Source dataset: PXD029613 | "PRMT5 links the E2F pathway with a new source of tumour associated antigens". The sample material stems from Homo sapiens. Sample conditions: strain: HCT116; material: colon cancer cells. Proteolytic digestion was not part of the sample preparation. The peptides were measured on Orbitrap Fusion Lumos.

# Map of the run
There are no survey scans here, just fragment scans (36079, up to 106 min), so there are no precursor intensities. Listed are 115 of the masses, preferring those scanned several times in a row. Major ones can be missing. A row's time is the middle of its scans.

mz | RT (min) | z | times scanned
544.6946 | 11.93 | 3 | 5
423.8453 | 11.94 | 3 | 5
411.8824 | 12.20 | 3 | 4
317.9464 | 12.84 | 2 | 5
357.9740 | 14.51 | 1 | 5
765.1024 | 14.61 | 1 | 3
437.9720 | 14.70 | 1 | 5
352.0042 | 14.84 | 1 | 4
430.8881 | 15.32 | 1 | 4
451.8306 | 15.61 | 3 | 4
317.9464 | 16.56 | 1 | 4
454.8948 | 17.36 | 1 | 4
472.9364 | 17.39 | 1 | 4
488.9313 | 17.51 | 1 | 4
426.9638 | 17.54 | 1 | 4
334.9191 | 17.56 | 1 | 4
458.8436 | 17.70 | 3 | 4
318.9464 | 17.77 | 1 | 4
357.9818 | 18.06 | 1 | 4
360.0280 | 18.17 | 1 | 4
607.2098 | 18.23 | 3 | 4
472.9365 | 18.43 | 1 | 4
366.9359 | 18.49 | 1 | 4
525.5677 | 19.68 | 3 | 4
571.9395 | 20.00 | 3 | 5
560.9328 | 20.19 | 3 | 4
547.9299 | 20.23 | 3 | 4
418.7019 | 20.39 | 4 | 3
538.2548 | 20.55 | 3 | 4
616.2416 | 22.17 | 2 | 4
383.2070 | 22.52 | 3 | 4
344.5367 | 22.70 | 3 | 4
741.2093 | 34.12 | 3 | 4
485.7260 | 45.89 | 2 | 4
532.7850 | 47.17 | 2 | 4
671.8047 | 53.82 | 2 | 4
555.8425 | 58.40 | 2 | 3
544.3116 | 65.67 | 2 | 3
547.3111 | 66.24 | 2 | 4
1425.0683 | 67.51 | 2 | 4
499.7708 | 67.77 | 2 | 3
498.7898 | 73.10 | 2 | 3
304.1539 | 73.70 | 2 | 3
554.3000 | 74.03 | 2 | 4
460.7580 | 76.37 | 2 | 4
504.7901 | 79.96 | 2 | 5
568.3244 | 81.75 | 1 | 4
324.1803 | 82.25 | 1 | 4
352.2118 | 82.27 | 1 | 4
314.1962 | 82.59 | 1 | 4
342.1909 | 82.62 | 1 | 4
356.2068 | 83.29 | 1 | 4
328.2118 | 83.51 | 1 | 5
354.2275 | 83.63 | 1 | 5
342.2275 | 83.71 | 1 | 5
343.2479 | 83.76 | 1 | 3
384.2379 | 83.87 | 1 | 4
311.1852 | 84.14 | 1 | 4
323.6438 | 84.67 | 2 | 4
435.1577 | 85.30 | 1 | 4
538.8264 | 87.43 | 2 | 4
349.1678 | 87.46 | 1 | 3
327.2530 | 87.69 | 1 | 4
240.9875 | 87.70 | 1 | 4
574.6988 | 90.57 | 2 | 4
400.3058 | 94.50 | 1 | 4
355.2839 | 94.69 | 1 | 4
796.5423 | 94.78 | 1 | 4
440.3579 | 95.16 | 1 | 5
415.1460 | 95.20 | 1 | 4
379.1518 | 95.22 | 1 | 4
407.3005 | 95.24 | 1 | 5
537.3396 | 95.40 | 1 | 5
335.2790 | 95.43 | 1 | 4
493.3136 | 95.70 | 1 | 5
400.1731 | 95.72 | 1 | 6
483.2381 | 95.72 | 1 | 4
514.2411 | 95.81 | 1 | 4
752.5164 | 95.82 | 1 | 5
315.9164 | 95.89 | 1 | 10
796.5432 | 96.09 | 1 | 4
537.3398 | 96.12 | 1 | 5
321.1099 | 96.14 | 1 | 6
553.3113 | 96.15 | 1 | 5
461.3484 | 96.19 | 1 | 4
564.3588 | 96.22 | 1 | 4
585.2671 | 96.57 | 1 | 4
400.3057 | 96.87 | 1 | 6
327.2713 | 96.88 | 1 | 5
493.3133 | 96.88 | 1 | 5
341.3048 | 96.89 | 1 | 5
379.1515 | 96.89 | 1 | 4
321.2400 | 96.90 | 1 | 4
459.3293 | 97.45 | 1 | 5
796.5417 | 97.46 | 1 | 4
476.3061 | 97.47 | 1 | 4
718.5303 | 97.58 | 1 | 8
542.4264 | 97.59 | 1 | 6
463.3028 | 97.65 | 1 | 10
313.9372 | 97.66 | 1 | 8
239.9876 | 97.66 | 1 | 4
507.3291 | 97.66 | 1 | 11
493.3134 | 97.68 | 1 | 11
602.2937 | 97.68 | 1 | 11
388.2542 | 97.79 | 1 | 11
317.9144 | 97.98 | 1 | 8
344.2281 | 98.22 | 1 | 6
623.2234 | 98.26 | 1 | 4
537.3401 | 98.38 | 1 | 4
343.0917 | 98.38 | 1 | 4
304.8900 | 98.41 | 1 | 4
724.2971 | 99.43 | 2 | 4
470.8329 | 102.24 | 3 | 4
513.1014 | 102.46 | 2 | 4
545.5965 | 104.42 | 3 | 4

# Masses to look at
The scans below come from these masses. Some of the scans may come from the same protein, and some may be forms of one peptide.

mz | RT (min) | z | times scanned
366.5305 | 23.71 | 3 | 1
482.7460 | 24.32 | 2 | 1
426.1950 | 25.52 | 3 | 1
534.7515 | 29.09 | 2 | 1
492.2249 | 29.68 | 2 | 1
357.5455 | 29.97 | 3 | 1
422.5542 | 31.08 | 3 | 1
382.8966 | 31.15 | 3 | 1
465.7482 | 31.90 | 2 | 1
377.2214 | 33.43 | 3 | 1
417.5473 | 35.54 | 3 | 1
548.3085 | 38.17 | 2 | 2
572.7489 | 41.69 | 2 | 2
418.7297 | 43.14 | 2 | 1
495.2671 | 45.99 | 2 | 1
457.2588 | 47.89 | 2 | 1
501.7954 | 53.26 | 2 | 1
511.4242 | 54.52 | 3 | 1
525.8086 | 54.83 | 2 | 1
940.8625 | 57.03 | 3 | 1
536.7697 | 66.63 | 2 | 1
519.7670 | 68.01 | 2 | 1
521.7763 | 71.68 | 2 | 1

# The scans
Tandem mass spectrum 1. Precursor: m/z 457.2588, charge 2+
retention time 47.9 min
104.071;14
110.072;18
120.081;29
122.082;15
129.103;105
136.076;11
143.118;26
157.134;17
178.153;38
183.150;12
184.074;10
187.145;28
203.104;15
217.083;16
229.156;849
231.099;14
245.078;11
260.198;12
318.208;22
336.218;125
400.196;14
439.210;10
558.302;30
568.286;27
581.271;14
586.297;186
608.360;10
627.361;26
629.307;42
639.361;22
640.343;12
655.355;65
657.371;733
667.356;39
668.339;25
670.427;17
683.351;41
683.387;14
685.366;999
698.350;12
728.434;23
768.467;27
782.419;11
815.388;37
Peaks accounted for:
* 229.156 = y2
* 670.427 = y6
* 400.196 = b3
* 586.297 = b5
* 685.366 = b6
* 782.419 = b7
* 568.286 = b5-H2O
* 667.356 = b6-H2O
* 668.339 = b6-NH3
* 558.302 = a5
* 657.371 = a6
Ranked matches:
1. NERVSVPL (99%)

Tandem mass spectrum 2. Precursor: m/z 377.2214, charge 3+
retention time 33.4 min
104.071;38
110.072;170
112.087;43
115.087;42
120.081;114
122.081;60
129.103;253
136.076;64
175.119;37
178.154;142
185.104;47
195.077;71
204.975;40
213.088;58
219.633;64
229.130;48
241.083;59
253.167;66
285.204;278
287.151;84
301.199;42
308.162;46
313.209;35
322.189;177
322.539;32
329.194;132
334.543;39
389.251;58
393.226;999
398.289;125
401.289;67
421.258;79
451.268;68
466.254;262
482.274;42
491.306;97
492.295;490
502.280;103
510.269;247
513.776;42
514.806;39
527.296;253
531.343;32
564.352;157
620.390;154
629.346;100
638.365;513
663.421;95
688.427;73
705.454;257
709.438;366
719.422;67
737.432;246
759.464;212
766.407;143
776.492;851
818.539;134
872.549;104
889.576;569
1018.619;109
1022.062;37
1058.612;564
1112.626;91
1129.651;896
Peaks accounted for:
* 393.226 = y3
* 492.295 = y4
* 620.390 = y5
* 776.492 = y6
* 889.576 = y7
* 1018.619 = y8
* 241.083 = b2
* 510.269 = b4
* 638.365 = b5
* 737.432 = b6
* 229.130 = y2-NH3
* 759.464 = y6-NH3
* 872.549 = y7-NH3
* 719.422 = b6-H2O
* 213.088 = a2
* 482.274 = a4
* 709.438 = a6
* 1129.651 = parent
* 285.204 = int. RK
* 398.289 = int. IRK
* 531.343 = int. RKVF
* 112.087 = immonium R-NH3
* 120.081 = immonium F
Ranked matches:
1. (-17.03)-QEIRKVFRA (99%)

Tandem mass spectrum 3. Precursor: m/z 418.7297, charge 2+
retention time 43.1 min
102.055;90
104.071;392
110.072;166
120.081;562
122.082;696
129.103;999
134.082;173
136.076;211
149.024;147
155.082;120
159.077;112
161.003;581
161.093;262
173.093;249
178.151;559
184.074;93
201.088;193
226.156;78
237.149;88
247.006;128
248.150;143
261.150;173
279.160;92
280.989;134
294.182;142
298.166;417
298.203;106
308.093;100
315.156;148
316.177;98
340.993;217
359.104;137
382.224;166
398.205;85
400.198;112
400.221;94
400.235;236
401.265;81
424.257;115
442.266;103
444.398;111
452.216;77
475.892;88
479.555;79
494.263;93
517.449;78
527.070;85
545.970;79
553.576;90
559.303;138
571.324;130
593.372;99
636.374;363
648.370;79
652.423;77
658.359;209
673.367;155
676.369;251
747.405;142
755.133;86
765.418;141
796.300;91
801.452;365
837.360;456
Peaks accounted for:
* 161.093 = y2
* 636.374 = y6
* 765.418 = y7
* 201.088 = b2
* 442.266 = b4
* 676.369 = b6
* 747.405 = b7
* 424.257 = b4-H2O
* 571.324 = b5-H2O
* 658.359 = b6-H2O
* 173.093 = a2
* 648.370 = a6
* 102.055 = immonium E
* 120.081 = immonium F
Ranked matches:
1. AEKLFSAA (99%)

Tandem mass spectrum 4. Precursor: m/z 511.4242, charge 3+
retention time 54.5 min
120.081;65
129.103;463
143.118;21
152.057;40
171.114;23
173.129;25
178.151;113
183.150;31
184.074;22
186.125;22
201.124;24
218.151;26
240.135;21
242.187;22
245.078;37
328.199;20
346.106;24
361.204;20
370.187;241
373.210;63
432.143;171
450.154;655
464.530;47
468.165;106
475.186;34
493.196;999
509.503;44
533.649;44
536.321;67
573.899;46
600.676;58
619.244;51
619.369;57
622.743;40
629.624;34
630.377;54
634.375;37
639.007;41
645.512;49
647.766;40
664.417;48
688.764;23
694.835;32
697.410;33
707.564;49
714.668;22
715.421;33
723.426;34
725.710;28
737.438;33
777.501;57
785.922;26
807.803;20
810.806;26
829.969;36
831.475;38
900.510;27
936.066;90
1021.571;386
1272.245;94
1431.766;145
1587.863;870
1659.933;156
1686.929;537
Peaks accounted for: -
Ranked matches: none found

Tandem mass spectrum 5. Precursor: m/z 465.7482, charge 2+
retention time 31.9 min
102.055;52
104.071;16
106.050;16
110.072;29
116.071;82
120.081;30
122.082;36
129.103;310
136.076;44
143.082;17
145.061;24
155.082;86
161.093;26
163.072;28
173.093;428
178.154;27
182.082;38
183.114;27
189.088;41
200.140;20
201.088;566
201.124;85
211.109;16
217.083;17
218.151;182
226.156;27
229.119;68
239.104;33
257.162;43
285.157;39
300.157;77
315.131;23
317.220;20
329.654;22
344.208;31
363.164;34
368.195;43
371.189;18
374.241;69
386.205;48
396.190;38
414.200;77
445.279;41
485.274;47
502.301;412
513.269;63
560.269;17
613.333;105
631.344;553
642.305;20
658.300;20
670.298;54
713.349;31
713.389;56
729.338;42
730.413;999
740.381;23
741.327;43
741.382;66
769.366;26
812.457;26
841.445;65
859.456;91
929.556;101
Peaks accounted for:
* 218.151 = y2
* 317.220 = y3
* 374.241 = y4
* 445.279 = y5
* 502.301 = y6
* 631.344 = y7
* 730.413 = y8
* 859.456 = y9
* 201.088 = b2
* 300.157 = b3
* 713.349 = b8
* 841.445 = b9
* 200.140 = y2-H2O
* 201.124 = y2-NH3
* 485.274 = y6-NH3
* 613.333 = y7-H2O
* 713.389 = y8-NH3
* 173.093 = a2
* 211.109 = int. EV-H2O
* 229.119 = int. EV
* 285.157 = int. GAGV
* 315.131 = int. EGAG
* 102.055 = immonium E
Ranked matches:
1. AEVEGAGVKA (99%)

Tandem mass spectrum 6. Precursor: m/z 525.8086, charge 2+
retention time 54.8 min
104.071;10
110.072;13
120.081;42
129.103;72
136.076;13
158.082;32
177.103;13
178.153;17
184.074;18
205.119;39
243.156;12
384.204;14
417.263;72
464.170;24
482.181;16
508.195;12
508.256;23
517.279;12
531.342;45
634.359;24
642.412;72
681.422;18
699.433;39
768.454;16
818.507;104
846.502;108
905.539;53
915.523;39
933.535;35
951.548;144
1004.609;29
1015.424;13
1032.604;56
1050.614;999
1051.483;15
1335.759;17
Peaks accounted for:
* 205.119 = y2
* 634.359 = y6
* 417.263 = b3
* 642.412 = b5
* 699.433 = b6
* 846.502 = b7
* 933.535 = b8
* 681.422 = b6-H2O
* 915.523 = b8-H2O
* 818.507 = a7
* 905.539 = a8
* 1050.614 = parent
* 517.279 = int. PKGFS
* 120.081 = immonium F
Ranked matches:
1. RLFPKGFSV (99%)

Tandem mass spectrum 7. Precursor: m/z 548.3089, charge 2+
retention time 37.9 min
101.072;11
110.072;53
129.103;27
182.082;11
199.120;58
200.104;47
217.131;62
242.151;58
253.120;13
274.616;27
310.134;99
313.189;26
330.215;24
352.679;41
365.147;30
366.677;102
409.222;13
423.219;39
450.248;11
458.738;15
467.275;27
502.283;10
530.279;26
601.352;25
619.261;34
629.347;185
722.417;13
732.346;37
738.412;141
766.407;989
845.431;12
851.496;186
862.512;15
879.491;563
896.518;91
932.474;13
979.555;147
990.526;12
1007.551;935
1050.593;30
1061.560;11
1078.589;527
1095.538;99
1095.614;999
Peaks accounted for:
* 217.131 = y2
* 330.215 = y3
* 467.275 = y4
* 530.279 = b4
* 629.347 = b5
* 766.407 = b6
* 879.491 = b7
* 1007.551 = b8
* 199.120 = y2-H2O
* 200.104 = y2-NH3
* 313.189 = y3-NH3
* 450.248 = y4-NH3
* 990.526 = b8-NH3
* 502.283 = a4
* 601.352 = a5
* 738.412 = a6
* 851.496 = a7
* 979.555 = a8
* 1095.614 = parent
* 242.151 = int. IQ
* 101.072 = immonium Q
* 110.072 = immonium H
Ranked matches:
1. MREIVHIQA-(-0.98) (50%)
2. MREIVHLQA-(-0.98) (50%)
I/L variants: identical fragment masses.

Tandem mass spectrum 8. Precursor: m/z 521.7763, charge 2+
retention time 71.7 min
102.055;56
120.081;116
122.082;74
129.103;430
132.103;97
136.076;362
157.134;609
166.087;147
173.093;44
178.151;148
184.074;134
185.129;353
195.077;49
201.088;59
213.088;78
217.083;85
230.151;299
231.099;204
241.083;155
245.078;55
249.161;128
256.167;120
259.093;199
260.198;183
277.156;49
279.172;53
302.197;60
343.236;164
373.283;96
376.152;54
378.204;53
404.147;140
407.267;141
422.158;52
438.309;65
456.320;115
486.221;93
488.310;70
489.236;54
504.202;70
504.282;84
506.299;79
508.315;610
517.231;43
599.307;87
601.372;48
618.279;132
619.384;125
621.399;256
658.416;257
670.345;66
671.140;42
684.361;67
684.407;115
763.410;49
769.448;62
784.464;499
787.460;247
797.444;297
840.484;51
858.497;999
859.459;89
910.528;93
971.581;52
Peaks accounted for:
* 166.087 = y1
* 279.172 = y2
* 407.267 = y3
* 508.315 = y4
* 621.399 = y5
* 784.464 = y6
* 259.093 = b2
* 422.158 = b3
* 302.197 = y5-H2O++
* 241.083 = b2-H2O
* 404.147 = b3-H2O
* 517.231 = b4-H2O
* 618.279 = b5-H2O
* 859.459 = b7-H2O
* 102.055 = a1
* 231.099 = a2
* 343.236 = int. ITK
* 378.204 = int. YIT
* 456.320 = int. ITKL
* 506.299 = int. YITK
* 120.081 = immonium F
* 136.076 = immonium Y
Ranked matches:
1. EEYITKLF (99%)

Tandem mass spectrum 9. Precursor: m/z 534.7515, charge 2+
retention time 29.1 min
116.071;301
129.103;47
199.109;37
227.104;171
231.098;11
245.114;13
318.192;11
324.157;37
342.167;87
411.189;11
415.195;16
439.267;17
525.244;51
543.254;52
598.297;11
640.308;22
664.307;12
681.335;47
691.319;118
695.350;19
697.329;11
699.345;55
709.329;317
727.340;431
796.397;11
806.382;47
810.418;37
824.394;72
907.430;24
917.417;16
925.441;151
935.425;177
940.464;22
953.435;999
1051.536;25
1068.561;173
Peaks accounted for:
* 116.071 = y1
* 245.114 = y2
* 342.167 = y3
* 810.418 = y7
* 415.195 = b3
* 543.254 = b4
* 640.308 = b5
* 727.340 = b6
* 824.394 = b7
* 953.435 = b8
* 227.104 = y2-H2O
* 324.157 = y3-H2O
* 411.189 = y4-H2O
* 525.244 = b4-H2O
* 709.329 = b6-H2O
* 806.382 = b7-H2O
* 935.425 = b8-H2O
* 231.098 = a2
* 699.345 = a6
* 796.397 = a7
* 925.441 = a8
Ranked matches:
1. EERQPSPEP (99%)

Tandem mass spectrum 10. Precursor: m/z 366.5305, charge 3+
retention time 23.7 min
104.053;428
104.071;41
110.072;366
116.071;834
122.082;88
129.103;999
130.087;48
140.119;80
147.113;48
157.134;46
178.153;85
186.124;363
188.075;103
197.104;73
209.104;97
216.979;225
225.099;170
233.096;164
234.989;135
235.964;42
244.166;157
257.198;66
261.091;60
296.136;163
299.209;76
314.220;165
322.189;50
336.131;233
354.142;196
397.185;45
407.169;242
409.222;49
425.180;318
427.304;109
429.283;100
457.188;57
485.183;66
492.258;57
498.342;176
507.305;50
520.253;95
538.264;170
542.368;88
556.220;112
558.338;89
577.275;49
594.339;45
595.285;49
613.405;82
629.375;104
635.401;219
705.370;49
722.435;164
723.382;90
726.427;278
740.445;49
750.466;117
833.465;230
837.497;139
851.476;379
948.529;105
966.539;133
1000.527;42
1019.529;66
Peaks accounted for:
* 116.071 = y1
* 244.166 = y2
* 429.283 = y4
* 542.368 = y5
* 613.405 = y6
* 750.466 = y7
* 837.497 = y8
* 966.539 = y9
* 261.091 = b2
* 485.183 = b4
* 556.220 = b5
* 948.529 = y9-H2O
* 233.096 = a2
* 457.188 = a4
* 296.136 = int. SHA
* 299.209 = int. IGK
* 314.220 = int. GKK
* 322.189 = int. HAI
* 336.131 = int. ESH-H2O
* 354.142 = int. ESH
* 409.222 = int. SHAI
* 425.180 = int. ESHA
* 427.304 = int. IGKK
* 104.053 = immonium M
* 110.072 = immonium H
Ranked matches:
1. MESHAIGKKP (99%)

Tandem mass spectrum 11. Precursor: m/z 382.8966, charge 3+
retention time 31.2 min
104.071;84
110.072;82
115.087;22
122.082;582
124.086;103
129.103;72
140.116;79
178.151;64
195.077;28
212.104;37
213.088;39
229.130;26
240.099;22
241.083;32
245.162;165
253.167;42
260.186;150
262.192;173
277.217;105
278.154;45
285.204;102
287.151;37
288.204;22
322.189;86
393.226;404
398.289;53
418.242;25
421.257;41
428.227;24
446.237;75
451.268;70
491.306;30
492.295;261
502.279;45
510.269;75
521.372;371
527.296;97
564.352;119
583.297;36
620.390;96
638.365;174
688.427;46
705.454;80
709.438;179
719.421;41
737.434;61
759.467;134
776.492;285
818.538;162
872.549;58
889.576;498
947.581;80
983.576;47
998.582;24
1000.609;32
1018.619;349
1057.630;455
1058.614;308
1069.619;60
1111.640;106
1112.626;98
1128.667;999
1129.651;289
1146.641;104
Relative to scan 2, this peptide measures about 17.03 Da heavier. Shared peaks include scan 2's y3, y4, y5, y6, y7 and y8. Shifted by that mass: that scan's b4 to 527.296.
Peaks accounted for:
* 393.226 = y3
* 492.295 = y4
* 620.390 = y5
* 776.492 = y6
* 889.576 = y7
* 1018.619 = y8
* 527.296 = b4
* 451.268 = b7++
* 1057.630 = b8
* 229.130 = y2-NH3
* 759.467 = y6-NH3
* 872.549 = y7-NH3
* 1000.609 = y8-H2O
* 240.099 = b2-H2O
* 241.083 = b2-NH3
* 510.269 = b4-NH3
* 638.365 = b5-NH3
* 737.434 = b6-NH3
* 398.289 = int. IRK
Ranked matches:
1. QEIRKVFRA (99%)

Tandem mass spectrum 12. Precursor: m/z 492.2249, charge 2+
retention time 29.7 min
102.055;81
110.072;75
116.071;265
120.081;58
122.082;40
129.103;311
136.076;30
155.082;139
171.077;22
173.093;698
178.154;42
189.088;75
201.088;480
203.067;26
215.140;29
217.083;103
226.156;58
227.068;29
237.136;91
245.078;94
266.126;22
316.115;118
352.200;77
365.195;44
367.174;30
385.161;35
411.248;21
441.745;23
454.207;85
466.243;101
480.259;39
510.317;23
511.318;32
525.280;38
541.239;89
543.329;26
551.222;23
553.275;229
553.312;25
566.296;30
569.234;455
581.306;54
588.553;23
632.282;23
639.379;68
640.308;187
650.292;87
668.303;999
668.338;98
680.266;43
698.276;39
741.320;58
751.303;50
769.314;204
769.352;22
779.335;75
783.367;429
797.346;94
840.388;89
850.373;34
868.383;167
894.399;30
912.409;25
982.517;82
Peaks accounted for:
* 116.071 = y1
* 215.140 = y2
* 352.200 = y3
* 480.259 = y4
* 581.306 = y5
* 668.338 = y6
* 783.367 = y7
* 912.409 = y8
* 201.088 = b2
* 316.115 = b3
* 769.314 = b7
* 385.161 = b7++
* 868.383 = b8
* 894.399 = y8-H2O
* 751.303 = b7-H2O
* 850.373 = b8-H2O
* 173.093 = a2
* 741.320 = a7
* 840.388 = a8
* 365.195 = int. QHV
* 367.174 = int. TQH
* 454.207 = int. STQH
* 466.243 = int. TQHV
* 102.055 = immonium E
* 110.072 = immonium H
Ranked matches:
1. AEDSTQHVP (99%)

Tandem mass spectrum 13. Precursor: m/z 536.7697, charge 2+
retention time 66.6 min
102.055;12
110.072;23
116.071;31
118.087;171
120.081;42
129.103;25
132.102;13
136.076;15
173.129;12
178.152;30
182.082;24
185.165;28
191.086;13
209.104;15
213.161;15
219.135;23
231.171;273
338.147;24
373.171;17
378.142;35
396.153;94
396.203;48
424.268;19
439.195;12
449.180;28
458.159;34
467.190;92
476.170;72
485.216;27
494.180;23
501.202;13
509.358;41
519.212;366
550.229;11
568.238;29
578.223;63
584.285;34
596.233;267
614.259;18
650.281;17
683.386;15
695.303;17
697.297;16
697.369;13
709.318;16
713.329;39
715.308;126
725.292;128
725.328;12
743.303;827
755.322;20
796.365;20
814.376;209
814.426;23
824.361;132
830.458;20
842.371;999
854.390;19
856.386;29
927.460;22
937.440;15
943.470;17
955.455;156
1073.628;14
Peaks accounted for:
* 118.087 = y1
* 231.171 = y2
* 396.153 = b3
* 467.190 = b4
* 596.233 = b5
* 743.303 = b6
* 842.371 = b7
* 955.455 = b8
* 213.161 = y2-H2O
* 378.142 = b3-H2O
* 449.180 = b4-H2O
* 578.223 = b5-H2O
* 725.292 = b6-H2O
* 824.361 = b7-H2O
* 937.440 = b8-H2O
* 102.055 = a1
* 439.195 = a4
* 568.238 = a5
* 715.308 = a6
* 814.376 = a7
* 927.460 = a8
* 209.104 = int. HA
* 338.147 = int. EHA
* 485.216 = int. HAEF
* 110.072 = immonium H
* 120.081 = immonium F
Ranked matches:
1. EEHAEFVLV (99%)

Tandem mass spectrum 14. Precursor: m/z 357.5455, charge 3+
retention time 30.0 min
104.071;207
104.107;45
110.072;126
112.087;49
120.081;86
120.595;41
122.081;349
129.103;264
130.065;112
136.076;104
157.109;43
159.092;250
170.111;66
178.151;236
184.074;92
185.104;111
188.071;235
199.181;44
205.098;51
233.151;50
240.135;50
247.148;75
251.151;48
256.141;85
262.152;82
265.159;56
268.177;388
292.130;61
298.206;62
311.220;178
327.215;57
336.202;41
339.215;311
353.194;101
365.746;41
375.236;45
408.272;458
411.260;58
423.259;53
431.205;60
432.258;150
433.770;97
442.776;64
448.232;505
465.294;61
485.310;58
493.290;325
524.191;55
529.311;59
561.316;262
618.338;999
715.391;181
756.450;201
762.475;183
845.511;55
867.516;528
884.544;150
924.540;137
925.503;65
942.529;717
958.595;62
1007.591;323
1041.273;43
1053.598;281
Peaks accounted for:
* 205.098 = y1
* 292.130 = y2
* 448.232 = y3
* 561.316 = y4
* 618.338 = y5
* 715.391 = y6
* 942.529 = y8
* 433.770 = b8++
* 431.205 = y3-NH3
* 925.503 = y8-NH3
* 268.177 = b2-NH3
* 339.215 = b3-NH3
* 170.111 = b3-NH3++
* 493.290 = b5-NH3
* 247.148 = b5-NH3++
* 762.475 = b7-NH3
* 327.215 = int. GIR
* 112.087 = immonium R-NH3
* 159.092 = immonium W
Ranked matches:
1. KRAPGIRSW (99%)

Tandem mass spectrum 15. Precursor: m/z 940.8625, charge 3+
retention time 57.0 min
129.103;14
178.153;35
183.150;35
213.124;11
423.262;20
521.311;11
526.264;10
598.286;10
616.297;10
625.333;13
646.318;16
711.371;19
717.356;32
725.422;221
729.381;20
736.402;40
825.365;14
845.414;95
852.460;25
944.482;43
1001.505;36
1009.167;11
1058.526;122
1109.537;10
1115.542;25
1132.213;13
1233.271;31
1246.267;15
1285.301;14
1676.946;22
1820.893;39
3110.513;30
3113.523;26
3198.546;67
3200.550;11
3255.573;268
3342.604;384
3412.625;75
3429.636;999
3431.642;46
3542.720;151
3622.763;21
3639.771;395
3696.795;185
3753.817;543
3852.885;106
Peaks accounted for: -
Ranked matches: no confident match

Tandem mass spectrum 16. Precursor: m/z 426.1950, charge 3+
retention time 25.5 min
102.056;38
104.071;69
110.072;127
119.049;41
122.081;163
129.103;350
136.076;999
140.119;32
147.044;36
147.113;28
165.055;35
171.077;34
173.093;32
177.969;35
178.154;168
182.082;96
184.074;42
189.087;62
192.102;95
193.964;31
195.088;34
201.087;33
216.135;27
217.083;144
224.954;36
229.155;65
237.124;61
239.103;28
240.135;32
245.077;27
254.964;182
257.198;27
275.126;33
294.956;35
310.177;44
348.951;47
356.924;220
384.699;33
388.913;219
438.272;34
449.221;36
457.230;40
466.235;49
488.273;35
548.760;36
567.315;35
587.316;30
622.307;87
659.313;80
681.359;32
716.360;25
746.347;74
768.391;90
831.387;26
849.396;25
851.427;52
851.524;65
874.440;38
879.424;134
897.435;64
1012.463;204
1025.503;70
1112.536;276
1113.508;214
Peaks accounted for:
* 182.082 = y1
* 310.177 = y2
* 438.272 = y3
* 567.315 = y4
* 681.359 = y5
* 768.391 = y6
* 384.699 = y6++
* 897.435 = y7
* 449.221 = y7++
* 1012.463 = y8
* 1113.508 = y9
* 879.424 = y7-H2O
* 237.124 = a2
* 102.056 = immonium E
* 136.076 = immonium Y
Ranked matches:
1. YTDESNEKKY (99%)

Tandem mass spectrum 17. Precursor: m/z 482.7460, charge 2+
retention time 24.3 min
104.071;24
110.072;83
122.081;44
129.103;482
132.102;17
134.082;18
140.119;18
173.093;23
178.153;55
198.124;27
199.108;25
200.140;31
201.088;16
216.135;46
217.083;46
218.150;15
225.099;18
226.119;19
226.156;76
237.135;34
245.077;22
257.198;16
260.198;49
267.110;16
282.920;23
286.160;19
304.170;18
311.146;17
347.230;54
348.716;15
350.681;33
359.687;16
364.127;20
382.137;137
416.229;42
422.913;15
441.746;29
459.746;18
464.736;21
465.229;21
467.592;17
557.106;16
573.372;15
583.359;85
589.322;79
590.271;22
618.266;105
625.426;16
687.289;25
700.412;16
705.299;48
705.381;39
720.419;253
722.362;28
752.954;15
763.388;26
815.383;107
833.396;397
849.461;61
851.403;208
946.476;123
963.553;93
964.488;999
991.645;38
Peaks accounted for:
* 132.102 = y1
* 260.198 = y2
* 347.230 = y3
* 583.359 = y5
* 720.419 = y6
* 849.461 = y7
* 245.077 = b2
* 382.137 = b3
* 618.266 = b5
* 705.299 = b6
* 833.396 = b7
* 416.229 = y7-H2O++
* 364.127 = b3-H2O
* 687.289 = b6-H2O
* 815.383 = b7-H2O
* 217.083 = a2
* 590.271 = a5
* 964.488 = parent
* 110.072 = immonium H
Ranked matches:
1. DEHVHSKL (99%)

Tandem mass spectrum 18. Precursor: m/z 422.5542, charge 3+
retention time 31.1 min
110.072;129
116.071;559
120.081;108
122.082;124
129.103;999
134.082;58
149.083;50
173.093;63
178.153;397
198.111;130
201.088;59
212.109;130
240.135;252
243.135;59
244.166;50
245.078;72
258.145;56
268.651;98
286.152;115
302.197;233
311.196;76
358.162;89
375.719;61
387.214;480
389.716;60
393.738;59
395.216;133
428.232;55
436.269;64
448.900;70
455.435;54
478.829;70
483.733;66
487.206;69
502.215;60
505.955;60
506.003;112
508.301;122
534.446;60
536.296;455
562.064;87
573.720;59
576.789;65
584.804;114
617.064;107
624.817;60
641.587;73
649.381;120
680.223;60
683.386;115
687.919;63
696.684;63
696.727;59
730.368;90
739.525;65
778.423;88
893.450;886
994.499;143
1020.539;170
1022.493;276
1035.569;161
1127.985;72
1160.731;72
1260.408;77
Peaks accounted for:
* 116.071 = y1
* 244.166 = y2
* 730.368 = y6
* 286.152 = b2
* 212.109 = b3++
* 536.296 = b4
* 268.651 = b4++
* 649.381 = b5
* 778.423 = b6
* 389.716 = b6++
* 893.450 = b7
* 1022.493 = b8
* 395.216 = a3
* 508.301 = a4
* 994.499 = a8
* 358.162 = int. LED
* 487.206 = int. LEDE
* 502.215 = int. EDEK
* 110.072 = immonium H
Ranked matches:
1. REHILEDEKP (99%)

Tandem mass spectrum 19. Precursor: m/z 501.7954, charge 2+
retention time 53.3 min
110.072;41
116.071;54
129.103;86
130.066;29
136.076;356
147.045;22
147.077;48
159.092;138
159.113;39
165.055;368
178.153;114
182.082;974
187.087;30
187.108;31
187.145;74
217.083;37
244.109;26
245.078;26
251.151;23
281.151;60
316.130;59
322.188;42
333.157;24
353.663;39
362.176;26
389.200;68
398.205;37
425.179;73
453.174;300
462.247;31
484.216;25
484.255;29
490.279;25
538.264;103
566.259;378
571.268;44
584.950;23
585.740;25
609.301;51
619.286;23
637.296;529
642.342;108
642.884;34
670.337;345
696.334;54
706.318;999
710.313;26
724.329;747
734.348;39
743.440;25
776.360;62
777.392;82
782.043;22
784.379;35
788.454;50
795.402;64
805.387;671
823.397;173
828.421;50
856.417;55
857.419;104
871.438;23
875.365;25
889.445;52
Peaks accounted for: -
Ranked matches: no peptide assigned
Part of the spectrum fits: DEAHLASVY, charge 2, m/z 502.74; its peaks: y1 182.082, b2 245.078, y2 281.151, b4 453.174, b5 566.259, b6 637.296, b7 724.329, b8 823.397, y8 889.445

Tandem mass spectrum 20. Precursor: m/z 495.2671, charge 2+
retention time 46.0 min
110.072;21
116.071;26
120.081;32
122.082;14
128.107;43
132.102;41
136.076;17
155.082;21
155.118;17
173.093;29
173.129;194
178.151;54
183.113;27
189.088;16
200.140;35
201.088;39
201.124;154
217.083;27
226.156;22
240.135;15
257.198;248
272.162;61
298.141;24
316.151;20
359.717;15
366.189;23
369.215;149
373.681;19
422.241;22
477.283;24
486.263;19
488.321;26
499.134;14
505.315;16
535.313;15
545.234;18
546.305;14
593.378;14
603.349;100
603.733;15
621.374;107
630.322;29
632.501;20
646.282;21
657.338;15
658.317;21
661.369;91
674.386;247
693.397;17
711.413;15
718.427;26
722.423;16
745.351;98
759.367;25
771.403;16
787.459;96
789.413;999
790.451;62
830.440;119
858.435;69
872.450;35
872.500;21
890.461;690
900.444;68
Peaks accounted for:
* 132.102 = y1
* 488.321 = y4
* 603.349 = y5
* 674.386 = y6
* 789.413 = y7
* 890.461 = y8
* 201.124 = b2
* 316.151 = b3
* 658.317 = b6
* 745.351 = b7
* 858.435 = b8
* 771.403 = y7-H2O
* 872.450 = y8-H2O
* 183.113 = b2-H2O
* 298.141 = b3-H2O
* 173.129 = a2
* 630.322 = a6
* 830.440 = a8
* 486.263 = parent-H2O++
* 189.088 = int. TD-CO
* 217.083 = int. TD
Ranked matches:
1. VTDADRSIL (99%)

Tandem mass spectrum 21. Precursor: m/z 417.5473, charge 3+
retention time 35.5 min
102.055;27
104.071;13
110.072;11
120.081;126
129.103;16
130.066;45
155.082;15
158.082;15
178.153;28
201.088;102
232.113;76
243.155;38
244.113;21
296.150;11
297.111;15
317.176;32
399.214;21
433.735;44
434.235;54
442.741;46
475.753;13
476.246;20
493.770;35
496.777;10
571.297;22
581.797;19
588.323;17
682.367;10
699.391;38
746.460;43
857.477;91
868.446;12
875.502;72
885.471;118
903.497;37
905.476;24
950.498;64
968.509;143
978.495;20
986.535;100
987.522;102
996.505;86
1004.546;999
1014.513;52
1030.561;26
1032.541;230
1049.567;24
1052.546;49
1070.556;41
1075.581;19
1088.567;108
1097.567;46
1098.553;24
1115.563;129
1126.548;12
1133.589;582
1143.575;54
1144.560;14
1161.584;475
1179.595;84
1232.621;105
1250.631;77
Peaks accounted for:
* 496.777 = y7++
* 571.297 = b4
* 699.391 = b5
* 885.471 = b6
* 1032.541 = b7
* 1161.584 = b8
* 201.088 = y2-H2O
* 682.367 = b5-NH3
* 868.446 = b6-NH3
* 434.235 = b6-H2O++
* 1143.575 = b8-H2O
* 1144.560 = b8-NH3
* 102.055 = a1
* 857.477 = a6
* 1004.546 = a7
* 1133.589 = a8
* 1250.631 = parent
* 120.081 = immonium F
Ranked matches:
1. EERRKWFEA (99%)

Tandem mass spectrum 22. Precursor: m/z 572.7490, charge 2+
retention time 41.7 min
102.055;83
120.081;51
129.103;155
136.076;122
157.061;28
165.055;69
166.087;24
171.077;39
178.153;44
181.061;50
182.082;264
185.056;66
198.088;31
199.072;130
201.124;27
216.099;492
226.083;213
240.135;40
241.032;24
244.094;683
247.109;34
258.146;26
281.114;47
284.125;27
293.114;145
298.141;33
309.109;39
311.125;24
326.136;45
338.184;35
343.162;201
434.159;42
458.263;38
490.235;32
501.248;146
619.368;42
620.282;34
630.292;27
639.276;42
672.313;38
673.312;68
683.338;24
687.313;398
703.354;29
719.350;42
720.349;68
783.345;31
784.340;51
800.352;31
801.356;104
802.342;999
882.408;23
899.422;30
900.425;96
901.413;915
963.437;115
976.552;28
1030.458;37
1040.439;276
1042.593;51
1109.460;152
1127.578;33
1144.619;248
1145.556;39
Peaks accounted for:
* 182.082 = y1
* 338.184 = y2
* 501.248 = y3
* 630.292 = y4
* 687.313 = y5
* 802.342 = y6
* 901.413 = y7
* 1030.458 = y8
* 244.094 = b2
* 343.162 = b3
* 226.083 = b2-H2O
* 326.136 = b3-NH3
* 216.099 = a2
* 293.114 = int. EY
* 102.055 = immonium E
* 136.076 = immonium Y
Ranked matches:
1. NEVDGEYRY (99%)

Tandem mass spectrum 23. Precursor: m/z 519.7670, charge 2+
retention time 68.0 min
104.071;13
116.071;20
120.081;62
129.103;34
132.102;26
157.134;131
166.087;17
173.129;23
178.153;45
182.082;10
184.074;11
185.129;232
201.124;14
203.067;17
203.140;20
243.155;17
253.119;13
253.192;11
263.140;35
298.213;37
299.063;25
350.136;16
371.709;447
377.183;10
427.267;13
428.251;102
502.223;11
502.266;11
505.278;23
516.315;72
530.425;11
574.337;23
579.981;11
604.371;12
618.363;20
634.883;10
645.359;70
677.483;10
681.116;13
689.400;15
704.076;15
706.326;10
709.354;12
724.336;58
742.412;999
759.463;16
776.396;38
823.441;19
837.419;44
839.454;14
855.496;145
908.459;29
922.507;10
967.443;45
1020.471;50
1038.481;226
Peaks accounted for:
* 166.087 = y1
* 263.140 = y2
* 377.183 = y3
* 505.278 = y4
* 618.363 = y5
* 689.400 = y6
* 203.067 = b2
* 350.136 = b3
* 776.396 = b7
* 120.081 = immonium F
Ranked matches:
1. SDFALKNPF (90%)
Probable co-eluting peptide: ALLPELREV, charge 2, m/z 520.31; its peaks: b2 185.129, b3 298.213, y4 516.315, y5 645.359, y6 742.412, y7 855.496

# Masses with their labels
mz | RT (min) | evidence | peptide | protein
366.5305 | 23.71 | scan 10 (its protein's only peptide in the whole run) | MESHAIGKKP | SNAPC3 (rests on one peptide)
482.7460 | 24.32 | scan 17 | DEHVHSKL | CEP170
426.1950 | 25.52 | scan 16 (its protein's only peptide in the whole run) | YTDESNEKKY | LNPEP (rests on one peptide)
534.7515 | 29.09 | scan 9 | EERQPSPEP | G3BP2
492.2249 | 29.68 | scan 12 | AEDSTQHVP | GTF2I
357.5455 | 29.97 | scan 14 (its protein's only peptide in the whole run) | KRAPGIRSW | CYBC1 (rests on one peptide)
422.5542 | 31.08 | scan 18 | REHILEDEKP | LONP2
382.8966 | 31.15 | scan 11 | QEIRKVFRA | NAPRT
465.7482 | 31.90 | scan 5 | AEVEGAGVKA | ARRDC1
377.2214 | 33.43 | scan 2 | (-17.03)-QEIRKVFRA | NAPRT
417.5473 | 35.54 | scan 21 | EERRKWFEA | TRIOBP
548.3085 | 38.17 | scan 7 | MREIVHIQA-(-0.98) (I or L uncertain) | TUBB (or a close relative)
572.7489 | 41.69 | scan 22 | NEVDGEYRY | PRDM15
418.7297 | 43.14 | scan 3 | AEKLFSAA | LRRC42
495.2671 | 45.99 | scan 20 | VTDADRSIL | GTF2I
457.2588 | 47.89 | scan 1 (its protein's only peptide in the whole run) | NERVSVPL | TBCD (rests on one peptide)
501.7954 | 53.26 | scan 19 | no label | -
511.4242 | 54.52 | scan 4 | no label | -
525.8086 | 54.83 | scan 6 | RLFPKGFSV | LRRC42
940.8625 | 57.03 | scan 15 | no label | -
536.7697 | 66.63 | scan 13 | EEHAEFVLV | SATB2 (or a close relative)
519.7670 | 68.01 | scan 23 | SDFALKNPF | TRAPPC4
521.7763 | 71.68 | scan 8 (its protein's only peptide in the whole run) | EEYITKLF | OAT (rests on one peptide)

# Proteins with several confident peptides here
- Scans 3 and 6: 2 peptides of Leucine-rich repeat-containing protein 42 (LRRC42, Q9Y546). These scans cover residues 45-53 and 115-122 of its 428 residues.
- Scans 12 and 20: 2 peptides of General transcription factor II-I (GTF2I, P78347). These scans cover residues 201-209 and 292-300 of its 998 residues.